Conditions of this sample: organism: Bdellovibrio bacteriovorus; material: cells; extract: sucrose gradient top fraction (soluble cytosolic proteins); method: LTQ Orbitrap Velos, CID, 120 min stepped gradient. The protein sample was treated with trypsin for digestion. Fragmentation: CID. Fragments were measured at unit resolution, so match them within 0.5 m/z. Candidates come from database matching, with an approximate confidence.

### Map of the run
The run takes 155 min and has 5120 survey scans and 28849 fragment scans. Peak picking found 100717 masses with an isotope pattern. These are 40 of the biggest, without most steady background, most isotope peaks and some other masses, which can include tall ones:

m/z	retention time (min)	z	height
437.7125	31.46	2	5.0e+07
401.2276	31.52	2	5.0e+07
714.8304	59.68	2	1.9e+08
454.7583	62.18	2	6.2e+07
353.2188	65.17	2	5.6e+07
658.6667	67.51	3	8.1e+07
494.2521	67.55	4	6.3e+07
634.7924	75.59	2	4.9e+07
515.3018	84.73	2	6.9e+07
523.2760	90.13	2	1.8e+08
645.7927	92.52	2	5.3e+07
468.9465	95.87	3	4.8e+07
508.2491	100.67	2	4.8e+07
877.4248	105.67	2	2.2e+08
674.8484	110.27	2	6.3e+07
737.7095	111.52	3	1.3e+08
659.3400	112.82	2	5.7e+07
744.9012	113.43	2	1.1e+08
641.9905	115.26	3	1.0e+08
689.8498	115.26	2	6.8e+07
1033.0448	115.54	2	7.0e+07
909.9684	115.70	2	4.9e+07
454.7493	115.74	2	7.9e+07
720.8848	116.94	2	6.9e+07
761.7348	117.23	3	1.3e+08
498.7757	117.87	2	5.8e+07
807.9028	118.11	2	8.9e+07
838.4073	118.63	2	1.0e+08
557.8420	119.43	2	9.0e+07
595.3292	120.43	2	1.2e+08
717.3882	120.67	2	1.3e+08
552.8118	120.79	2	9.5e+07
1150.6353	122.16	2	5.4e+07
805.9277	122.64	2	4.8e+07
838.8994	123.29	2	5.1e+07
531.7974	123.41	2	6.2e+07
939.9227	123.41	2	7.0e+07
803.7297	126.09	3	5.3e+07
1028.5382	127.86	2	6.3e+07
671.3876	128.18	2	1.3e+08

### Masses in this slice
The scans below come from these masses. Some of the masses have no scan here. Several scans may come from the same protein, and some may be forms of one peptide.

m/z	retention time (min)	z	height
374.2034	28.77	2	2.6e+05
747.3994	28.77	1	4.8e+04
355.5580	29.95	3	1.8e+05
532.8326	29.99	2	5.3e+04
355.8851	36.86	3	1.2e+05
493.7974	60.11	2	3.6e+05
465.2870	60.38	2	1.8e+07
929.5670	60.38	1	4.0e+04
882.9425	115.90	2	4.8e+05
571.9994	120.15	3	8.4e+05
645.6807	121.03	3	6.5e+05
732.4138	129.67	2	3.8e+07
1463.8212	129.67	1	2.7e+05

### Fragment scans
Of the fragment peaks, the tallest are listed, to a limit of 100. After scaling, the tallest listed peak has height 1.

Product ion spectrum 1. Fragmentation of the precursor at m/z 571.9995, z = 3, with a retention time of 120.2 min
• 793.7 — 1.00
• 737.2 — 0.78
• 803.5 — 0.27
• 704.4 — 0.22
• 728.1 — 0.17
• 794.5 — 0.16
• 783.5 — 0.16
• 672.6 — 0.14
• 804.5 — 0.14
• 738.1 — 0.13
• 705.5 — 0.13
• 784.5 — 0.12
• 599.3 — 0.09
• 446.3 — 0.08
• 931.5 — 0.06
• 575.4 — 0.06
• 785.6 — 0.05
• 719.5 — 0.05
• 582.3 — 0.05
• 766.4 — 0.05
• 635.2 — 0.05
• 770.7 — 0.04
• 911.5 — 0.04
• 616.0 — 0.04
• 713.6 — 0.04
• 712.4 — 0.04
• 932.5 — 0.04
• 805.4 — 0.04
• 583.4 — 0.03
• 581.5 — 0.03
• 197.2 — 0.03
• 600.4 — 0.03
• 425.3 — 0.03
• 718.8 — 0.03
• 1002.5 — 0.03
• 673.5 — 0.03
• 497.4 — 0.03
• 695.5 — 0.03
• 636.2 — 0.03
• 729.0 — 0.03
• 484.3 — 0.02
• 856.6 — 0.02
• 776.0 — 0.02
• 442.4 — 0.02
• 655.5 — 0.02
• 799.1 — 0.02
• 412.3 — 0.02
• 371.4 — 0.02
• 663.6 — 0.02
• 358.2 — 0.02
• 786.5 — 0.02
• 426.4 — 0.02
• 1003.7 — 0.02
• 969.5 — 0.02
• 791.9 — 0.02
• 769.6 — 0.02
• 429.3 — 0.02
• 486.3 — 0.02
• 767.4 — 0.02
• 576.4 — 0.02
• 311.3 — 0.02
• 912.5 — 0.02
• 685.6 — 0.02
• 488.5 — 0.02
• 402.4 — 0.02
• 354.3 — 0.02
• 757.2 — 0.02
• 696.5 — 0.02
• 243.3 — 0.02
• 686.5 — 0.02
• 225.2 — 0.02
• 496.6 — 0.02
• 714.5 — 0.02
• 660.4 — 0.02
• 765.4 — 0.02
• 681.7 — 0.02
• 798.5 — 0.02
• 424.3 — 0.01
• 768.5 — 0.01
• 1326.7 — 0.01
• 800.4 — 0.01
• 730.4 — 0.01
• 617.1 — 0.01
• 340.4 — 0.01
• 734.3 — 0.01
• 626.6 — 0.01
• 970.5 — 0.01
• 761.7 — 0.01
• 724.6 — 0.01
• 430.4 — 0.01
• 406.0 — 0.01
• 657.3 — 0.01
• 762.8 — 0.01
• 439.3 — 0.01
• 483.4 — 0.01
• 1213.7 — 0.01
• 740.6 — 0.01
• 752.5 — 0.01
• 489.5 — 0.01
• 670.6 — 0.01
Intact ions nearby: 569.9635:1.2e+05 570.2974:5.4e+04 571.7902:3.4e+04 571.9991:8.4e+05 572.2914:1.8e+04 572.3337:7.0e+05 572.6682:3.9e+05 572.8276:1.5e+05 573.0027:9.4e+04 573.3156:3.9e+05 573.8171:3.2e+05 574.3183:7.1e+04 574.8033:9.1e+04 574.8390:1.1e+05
Proposed sequence: KIELDLAKVEEWIK, probability 0.99
Source protein: Small ribosomal subunit protein bS16 (rpsP, P62227)
Peak annotations: b3 371.4, y3 446.3, b4 484.3, y4 575.4, y4 isotope 576.4, b5-NH3 582.3, b5 599.3, b5 isotope 600.4, y10++ 616.0, y11++ 672.6, b6-NH3 695.5, y5 704.4, y5 isotope 705.5, b6 712.4, b12++ or y12-H2O++ 728.1, y12++ 737.2, b7-NH3 766.4, b7-NH3 isotope 767.4, b7 783.5, y13++ 793.7, y6 803.5, y6 isotope 804.5, b8 911.5, b8 isotope 912.5, y7 931.5, y7 isotope 932.5, y8 1002.5, y8 isotope 1003.7

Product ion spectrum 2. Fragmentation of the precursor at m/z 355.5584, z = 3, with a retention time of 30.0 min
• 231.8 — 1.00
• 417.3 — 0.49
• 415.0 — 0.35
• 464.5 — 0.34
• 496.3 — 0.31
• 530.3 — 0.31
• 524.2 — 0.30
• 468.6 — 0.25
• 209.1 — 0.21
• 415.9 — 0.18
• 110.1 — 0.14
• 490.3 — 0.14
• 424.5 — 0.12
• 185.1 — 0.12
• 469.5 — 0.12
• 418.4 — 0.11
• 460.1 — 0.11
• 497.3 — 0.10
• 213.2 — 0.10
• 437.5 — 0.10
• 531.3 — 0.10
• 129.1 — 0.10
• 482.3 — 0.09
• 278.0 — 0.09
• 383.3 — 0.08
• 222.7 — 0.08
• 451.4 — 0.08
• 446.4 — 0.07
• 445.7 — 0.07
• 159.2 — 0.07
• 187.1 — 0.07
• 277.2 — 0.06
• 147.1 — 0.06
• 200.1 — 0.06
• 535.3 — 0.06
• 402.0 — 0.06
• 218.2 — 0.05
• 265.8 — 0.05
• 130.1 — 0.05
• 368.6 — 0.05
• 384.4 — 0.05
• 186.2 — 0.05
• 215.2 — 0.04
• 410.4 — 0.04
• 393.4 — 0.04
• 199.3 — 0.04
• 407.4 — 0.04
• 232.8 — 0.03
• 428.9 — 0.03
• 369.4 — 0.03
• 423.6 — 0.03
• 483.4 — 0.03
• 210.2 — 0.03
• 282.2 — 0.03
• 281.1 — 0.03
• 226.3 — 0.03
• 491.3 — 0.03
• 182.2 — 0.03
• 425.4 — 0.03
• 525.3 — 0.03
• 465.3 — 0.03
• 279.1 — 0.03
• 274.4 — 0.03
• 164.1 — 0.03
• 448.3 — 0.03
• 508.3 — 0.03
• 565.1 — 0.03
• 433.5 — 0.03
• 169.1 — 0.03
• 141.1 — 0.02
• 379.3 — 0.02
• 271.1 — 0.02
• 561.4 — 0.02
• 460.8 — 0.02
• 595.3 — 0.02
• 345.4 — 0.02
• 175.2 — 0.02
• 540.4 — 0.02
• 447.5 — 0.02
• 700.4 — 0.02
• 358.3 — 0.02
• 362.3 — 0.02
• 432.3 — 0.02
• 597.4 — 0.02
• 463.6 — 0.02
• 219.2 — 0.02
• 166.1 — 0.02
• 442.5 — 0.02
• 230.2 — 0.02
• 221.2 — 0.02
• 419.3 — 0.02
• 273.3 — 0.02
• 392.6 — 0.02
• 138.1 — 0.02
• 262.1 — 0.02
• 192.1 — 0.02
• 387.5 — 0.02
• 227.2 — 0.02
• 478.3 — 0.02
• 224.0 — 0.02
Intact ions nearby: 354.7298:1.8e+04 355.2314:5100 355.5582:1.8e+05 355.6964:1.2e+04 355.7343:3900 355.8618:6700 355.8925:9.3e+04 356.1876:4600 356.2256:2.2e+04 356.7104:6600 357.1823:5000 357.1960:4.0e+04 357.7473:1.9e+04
Proposed sequence: HVIK[Carbamidomethyl]LAQAK, probability 0.85
Source protein: Small ribosomal subunit protein bS16 (rpsP, P62227)
Peak annotations: y1-H2O 129.1, y1 147.1, y4++ or a2 209.1, y2 218.2, y7++ 415.0, y4 417.3, y4 isotope 418.4, b7++ 424.5, b8++ 460.1, y8++ 464.5, y5 530.3, y5 isotope 531.3, b4 535.3

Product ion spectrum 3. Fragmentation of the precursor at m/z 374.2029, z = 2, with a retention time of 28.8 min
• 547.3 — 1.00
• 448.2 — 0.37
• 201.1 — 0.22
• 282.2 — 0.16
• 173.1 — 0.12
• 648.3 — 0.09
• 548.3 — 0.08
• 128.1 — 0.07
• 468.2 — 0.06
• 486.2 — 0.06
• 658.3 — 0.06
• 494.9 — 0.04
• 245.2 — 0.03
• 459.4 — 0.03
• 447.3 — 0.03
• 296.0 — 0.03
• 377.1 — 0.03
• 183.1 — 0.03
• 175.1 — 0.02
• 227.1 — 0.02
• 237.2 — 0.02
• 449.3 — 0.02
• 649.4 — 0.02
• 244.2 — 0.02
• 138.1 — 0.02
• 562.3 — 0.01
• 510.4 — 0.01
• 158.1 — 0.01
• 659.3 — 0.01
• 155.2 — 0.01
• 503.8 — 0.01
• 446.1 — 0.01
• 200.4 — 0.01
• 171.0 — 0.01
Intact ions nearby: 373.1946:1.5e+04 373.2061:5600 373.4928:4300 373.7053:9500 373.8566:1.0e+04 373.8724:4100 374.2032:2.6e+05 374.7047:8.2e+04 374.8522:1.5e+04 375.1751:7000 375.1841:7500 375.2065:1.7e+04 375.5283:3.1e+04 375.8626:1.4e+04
Proposed sequence: VTVADSR, probability 0.99
Source protein: Small ribosomal subunit protein bS16 (rpsP, P62227)
Peak annotations: a2 173.1, y1 175.1, b2-H2O 183.1, b2 201.1, y2-NH3 245.2, b3-H2O 282.2, y3 377.1, y4 448.2, y4 isotope 449.3, b5-H2O 468.2, b5 486.2, y5 547.3, y5 isotope 548.3, y6 648.3, y6 isotope 649.4

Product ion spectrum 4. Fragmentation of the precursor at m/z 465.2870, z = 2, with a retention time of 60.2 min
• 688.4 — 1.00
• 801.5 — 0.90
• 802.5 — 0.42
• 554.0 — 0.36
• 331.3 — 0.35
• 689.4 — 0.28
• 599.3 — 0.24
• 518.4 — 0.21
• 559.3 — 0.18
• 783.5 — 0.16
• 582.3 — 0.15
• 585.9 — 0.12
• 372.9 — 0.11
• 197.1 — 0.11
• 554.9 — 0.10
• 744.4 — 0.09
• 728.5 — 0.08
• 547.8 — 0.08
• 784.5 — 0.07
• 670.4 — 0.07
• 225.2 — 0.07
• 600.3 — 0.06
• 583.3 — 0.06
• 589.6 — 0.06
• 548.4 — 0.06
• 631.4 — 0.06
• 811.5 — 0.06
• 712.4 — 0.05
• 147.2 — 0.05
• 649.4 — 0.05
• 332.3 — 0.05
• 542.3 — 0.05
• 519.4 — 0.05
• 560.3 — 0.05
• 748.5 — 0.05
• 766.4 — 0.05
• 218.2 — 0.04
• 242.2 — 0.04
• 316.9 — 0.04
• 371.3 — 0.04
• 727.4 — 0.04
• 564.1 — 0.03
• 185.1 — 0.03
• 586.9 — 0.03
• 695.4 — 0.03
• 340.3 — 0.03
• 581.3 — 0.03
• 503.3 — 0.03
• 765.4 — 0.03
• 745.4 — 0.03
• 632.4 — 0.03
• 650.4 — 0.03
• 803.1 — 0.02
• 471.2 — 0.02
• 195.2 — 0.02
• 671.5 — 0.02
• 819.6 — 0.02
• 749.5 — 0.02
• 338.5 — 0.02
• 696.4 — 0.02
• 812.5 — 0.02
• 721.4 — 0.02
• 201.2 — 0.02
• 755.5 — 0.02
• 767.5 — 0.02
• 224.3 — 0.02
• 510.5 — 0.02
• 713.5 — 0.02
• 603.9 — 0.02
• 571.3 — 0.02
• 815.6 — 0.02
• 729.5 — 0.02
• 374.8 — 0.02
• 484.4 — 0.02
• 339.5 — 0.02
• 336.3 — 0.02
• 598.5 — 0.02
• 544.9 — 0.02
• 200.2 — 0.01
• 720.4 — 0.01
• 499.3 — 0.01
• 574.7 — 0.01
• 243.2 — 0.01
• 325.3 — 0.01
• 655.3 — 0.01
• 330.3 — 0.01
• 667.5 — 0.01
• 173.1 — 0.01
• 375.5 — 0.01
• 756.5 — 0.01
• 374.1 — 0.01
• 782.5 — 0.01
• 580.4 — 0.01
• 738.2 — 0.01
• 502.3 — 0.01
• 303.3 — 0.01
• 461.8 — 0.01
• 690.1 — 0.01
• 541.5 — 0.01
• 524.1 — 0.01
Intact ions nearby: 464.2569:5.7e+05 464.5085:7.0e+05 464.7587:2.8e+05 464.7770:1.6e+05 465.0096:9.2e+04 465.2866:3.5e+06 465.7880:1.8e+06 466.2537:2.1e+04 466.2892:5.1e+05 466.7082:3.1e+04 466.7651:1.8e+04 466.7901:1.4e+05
Compared with scan 1, this peptide measures about 784.42 Da lighter. Recurring here: that scan's b3, b5, b6 and b7. Shifted by that mass: that scan's y7 to 147.2 (y1 here), y8 to 218.2 (y2 here).
Proposed sequence: KIELDLAK, probability 0.99
Source protein: Small ribosomal subunit protein bS16 (rpsP, P62227)
Peak annotations: y1 147.2, y2-NH3 201.2, y2 218.2, b2-NH3 225.2, b2 242.2, y3 331.3, b3 371.3, y5-NH3 542.3, y5 559.3, y5 isotope 560.3, b5-H2O 581.3, b5-NH3 582.3, b5-NH3 isotope 583.3, b5 599.3, b5 isotope 600.3, y6-H2O 670.4, y6 688.4, y6 isotope 689.4, b6-NH3 695.4, b6 712.4, b6 isotope 713.5, a7 755.5, b7-H2O 765.4, b7-NH3 766.4, b7-NH3 isotope 767.5, b7 783.5, y7 801.5, y7 isotope 802.5

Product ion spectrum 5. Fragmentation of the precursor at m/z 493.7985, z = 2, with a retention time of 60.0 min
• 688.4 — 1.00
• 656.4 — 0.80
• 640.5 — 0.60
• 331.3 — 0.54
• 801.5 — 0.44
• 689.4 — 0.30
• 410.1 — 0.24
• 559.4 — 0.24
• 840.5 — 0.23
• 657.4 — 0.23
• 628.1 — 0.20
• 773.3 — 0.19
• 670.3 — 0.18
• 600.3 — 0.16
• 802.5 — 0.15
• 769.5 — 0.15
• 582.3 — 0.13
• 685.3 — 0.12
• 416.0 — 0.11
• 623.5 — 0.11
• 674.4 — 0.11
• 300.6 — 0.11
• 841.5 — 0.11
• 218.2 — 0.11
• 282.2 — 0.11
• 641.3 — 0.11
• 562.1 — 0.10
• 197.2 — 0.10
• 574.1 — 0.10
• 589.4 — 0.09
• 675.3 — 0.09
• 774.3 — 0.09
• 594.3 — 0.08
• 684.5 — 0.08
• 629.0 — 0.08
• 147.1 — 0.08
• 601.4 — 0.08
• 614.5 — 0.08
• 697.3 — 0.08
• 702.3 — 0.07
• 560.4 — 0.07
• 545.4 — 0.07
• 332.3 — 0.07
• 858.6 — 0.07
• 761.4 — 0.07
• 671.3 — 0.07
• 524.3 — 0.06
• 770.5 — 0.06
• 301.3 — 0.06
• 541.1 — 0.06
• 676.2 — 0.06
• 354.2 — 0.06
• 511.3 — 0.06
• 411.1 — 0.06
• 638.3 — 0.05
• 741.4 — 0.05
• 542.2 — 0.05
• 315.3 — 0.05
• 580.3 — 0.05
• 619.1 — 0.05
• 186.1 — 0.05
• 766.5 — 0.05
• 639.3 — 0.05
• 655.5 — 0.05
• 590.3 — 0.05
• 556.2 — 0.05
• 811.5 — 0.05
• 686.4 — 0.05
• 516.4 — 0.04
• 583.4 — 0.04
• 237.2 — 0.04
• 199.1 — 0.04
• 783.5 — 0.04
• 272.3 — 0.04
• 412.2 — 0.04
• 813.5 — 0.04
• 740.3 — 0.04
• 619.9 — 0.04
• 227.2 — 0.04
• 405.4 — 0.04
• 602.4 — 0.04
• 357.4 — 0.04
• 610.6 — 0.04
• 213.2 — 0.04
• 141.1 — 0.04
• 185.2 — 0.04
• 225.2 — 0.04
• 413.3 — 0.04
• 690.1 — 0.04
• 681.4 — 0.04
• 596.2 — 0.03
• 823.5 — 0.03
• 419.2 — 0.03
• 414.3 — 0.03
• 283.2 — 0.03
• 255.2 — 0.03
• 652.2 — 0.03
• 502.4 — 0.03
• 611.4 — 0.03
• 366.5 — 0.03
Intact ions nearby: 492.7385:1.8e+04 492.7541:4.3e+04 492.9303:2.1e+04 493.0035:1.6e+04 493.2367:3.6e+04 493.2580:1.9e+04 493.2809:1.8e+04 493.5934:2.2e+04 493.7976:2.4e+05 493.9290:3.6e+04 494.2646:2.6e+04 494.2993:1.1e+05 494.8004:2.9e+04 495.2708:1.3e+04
Compared with scan 4, this peptide measures about 57.02 Da heavier. Shared peaks include scan 4's y1, y2, y3, y5, y6 and y7. Shifted by that mass: scan 4's b5 to 656.4, b6 to 769.5, b7 to 840.5.
Proposed sequence: K[Carbamidomethyl]IELDLAK, probability 0.75
Source protein: Small ribosomal subunit protein bS16 (rpsP, P62227), if the peptide is right
Peak annotations: y1 147.1, y2 218.2, b2-NH3 282.2, y3 331.3, b4-NH3 524.3, y5 559.4, y5 isotope 560.4, b5-H2O 638.3, b5 656.4, b5 isotope 657.4, y6 688.4, y6 isotope 689.4, b6 769.5, b6 isotope 770.5, y7-H2O 783.5, y7 801.5, y7 isotope 802.5, b7-NH3 823.5, b7 840.5, b7 isotope 841.5

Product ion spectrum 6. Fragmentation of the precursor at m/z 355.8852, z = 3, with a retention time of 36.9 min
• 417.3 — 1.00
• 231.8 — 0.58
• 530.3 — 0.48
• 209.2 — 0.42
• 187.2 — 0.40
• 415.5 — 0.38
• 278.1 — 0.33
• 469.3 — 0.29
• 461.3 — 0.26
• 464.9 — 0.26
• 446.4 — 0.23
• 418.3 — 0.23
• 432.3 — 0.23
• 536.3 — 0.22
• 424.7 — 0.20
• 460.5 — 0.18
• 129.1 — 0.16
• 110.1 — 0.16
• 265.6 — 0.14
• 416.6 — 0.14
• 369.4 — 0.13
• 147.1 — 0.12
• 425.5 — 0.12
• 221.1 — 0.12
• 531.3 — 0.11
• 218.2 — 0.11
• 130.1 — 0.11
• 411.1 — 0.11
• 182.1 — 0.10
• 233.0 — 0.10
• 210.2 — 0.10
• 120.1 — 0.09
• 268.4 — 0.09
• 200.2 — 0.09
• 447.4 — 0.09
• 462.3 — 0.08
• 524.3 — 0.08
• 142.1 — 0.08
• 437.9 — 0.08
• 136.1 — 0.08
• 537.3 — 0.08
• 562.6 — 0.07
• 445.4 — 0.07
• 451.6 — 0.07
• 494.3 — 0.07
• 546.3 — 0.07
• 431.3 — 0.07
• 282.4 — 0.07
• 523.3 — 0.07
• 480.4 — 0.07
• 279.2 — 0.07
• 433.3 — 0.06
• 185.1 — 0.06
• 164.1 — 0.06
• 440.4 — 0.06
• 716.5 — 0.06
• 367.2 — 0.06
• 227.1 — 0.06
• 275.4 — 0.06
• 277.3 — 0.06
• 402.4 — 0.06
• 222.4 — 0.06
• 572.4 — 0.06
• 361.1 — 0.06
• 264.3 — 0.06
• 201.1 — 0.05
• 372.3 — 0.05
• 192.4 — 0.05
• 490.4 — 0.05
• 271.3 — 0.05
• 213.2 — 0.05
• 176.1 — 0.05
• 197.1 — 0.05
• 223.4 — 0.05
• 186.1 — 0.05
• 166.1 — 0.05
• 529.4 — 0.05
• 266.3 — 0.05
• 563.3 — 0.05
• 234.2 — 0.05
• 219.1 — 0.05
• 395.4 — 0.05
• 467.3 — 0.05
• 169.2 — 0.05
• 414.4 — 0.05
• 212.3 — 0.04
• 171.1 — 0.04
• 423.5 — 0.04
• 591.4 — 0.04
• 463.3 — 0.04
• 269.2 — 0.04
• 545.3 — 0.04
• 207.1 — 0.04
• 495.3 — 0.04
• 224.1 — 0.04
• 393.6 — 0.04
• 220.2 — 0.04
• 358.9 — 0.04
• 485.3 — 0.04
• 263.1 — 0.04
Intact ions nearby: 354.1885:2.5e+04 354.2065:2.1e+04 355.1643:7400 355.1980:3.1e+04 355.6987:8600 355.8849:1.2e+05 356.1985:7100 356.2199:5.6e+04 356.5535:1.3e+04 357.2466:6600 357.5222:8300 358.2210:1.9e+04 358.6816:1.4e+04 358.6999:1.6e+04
Relative to scan 2, this peptide measures about 0.98 Da heavier. The peaks in common include scan 2's b7++, b8++, y1, y2, y4, y5 and y8++.
Proposed sequence: HVIK[Carboxymethyl]LAQAK, probability 0.75
Source protein: Small ribosomal subunit protein bS16 (rpsP, P62227), if the peptide is right
Peak annotations: y1-H2O 129.1, y1 147.1, a2 or y4++ 209.2, y2 218.2, y5++ 265.6, y7++ 415.5, y4 417.3, y4 isotope 418.3, b7++ 424.7, b8++ 460.5, y8++ 464.9, y5 530.3, y5 isotope 531.3, b4 536.3, b4 isotope 537.3, y6 716.5

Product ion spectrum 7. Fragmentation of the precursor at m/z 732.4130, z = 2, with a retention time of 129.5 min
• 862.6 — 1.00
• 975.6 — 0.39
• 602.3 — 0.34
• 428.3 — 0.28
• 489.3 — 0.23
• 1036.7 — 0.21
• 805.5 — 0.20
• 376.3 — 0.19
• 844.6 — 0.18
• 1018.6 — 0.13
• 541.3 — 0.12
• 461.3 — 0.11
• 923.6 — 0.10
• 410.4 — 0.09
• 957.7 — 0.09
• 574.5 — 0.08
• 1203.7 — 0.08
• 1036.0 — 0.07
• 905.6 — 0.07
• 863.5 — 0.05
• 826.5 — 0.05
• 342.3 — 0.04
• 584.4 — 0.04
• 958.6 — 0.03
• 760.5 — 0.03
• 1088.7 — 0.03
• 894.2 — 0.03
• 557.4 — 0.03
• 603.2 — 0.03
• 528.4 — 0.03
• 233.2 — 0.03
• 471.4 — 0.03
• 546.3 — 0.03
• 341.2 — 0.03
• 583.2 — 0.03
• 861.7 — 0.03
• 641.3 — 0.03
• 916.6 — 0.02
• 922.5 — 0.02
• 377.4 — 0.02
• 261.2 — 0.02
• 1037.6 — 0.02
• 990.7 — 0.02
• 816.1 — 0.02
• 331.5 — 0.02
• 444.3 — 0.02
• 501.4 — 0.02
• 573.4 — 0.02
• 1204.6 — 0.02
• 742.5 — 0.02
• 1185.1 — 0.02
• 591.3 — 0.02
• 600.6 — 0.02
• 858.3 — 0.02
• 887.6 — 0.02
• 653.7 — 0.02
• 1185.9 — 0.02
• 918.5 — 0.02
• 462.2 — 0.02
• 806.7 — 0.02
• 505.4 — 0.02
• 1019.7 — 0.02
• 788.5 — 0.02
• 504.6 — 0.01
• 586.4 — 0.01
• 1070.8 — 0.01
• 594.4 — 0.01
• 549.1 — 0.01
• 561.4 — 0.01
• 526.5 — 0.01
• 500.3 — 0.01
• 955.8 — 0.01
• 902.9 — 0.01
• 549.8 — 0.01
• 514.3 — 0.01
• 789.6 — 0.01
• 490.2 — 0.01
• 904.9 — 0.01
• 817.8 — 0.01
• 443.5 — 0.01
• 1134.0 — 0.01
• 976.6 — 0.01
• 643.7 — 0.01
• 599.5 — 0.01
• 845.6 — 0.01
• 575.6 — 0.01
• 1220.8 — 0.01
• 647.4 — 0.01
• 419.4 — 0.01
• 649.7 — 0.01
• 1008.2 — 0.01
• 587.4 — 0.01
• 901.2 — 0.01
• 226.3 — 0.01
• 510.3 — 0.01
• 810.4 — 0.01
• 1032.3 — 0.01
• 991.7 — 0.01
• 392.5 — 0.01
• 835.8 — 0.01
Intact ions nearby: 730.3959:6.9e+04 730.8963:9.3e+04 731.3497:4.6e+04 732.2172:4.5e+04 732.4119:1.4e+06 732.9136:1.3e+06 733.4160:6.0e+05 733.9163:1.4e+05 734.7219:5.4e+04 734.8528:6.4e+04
Proposed sequence: FLDILGTYIPSPK, probability 0.99
Source protein: Small ribosomal subunit protein bS16 (rpsP, P62227)
Peak annotations: a2 233.2, b2 261.2, b3 376.3, b3 isotope 377.4, y4 428.3, a4 461.3, b4-H2O 471.4, b4 489.3, b4 isotope 490.2, y5 541.3, a5 574.5, b5-H2O 584.4, b5 or y11++ 602.3, b7 760.5, y7 805.5, y7 isotope 806.7, y8 862.6, y8 isotope 863.5, b8-H2O 905.6, b8 923.6, y9-H2O 957.7, y9 975.6, y9 isotope 976.6, b9-H2O 1018.6, b9-H2O isotope 1019.7, b9 1036.7, b9 isotope 1037.6, y10 1088.7, y11 1203.7, y11 isotope 1204.6

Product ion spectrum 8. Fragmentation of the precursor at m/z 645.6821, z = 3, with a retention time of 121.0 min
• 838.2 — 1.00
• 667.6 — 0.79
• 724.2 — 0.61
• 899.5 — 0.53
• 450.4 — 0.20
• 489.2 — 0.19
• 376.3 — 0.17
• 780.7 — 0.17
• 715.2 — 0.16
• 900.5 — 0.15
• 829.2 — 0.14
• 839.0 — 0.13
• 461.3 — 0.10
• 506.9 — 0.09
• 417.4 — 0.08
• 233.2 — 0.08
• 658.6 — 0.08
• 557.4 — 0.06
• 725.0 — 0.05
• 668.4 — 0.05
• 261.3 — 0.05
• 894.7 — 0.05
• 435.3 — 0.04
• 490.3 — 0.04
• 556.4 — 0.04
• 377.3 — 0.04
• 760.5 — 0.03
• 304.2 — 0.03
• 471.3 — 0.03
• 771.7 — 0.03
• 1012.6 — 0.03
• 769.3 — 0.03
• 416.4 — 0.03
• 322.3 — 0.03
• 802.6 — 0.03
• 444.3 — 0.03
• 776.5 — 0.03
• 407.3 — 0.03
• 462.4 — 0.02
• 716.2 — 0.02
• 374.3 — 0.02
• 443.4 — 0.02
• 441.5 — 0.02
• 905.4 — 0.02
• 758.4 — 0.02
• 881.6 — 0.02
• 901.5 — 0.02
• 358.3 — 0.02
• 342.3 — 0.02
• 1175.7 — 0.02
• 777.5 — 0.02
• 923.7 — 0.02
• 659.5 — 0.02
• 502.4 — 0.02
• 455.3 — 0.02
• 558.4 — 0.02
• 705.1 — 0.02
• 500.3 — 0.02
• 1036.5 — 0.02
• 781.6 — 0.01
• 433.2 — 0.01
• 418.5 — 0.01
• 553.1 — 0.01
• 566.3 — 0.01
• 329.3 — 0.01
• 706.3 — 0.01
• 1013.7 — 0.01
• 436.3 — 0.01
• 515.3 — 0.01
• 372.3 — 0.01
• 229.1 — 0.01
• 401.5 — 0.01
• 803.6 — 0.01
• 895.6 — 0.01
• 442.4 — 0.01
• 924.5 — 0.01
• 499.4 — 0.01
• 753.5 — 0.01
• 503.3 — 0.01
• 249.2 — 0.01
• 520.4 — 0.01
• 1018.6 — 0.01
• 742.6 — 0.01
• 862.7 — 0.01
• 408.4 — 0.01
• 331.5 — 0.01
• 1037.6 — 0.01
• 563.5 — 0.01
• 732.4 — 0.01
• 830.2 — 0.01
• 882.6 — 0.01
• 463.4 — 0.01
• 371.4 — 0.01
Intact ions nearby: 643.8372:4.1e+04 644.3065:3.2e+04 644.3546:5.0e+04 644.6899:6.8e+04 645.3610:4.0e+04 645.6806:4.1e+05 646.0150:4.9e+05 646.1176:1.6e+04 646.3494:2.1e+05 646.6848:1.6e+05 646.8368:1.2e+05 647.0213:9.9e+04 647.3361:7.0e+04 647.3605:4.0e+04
Proposed sequence: FLDILGTYIPSPKGNDK[Carbamidomethyl], probability 0.30; FLDILGTYIPSPKGND[Carbamidomethyl]K, probability 0.30; FLDILGTYIPSPK[Carbamidomethyl]GNDK, probability 0.10
These differ only in where the modification sits.
Source protein: Small ribosomal subunit protein bS16 (rpsP, P62227), if the peptide is right
Peak annotations (best match): a2 233.2, b2 261.3, b3 376.3, b3 isotope 377.3, y8++ 450.4, a4 461.3, b4-H2O 471.3, b4 489.2, y9++ 506.9, y12++ 667.6, y13++ 724.2, b7 760.5, y14++ 780.7, y7 802.6, y7 isotope 803.6, y15-H2O++ 829.2, y15++ 838.2, y16++ 894.7, y8 899.5, y8 isotope 900.5, b8-H2O 905.4, y9 1012.6, y9 isotope 1013.7

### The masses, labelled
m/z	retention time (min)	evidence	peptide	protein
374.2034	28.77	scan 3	VTVADSR	rpsP
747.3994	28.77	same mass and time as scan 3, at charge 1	VTVADSR	rpsP
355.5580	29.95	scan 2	HVIK[Carbamidomethyl]LAQAK	rpsP
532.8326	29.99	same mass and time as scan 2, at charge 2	HVIK[Carbamidomethyl]LAQAK	rpsP
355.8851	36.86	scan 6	HVIK[Carboxymethyl]LAQAK (uncertain)	rpsP, if the peptide is right
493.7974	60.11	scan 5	K[Carbamidomethyl]IELDLAK (uncertain)	rpsP, if the peptide is right
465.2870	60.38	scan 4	KIELDLAK	rpsP
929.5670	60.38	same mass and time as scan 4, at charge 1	KIELDLAK	rpsP
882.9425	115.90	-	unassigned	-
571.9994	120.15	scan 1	KIELDLAKVEEWIK	rpsP
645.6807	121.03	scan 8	FLDILGTYIPSPKGNDK[Carbamidomethyl] (only a guess)	rpsP, if the peptide is right
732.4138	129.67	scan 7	FLDILGTYIPSPK	rpsP
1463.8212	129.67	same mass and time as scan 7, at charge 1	FLDILGTYIPSPK	rpsP

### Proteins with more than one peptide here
- Scans 1, 2, 3, 4 and 7: 5 peptides of Small ribosomal subunit protein bS16 (rpsP, P62227). These scans cover residues 20-26, 33-45, 50-63 and 74-82 of its 82 residues. Scans 5, 6 and 8 may belong here too.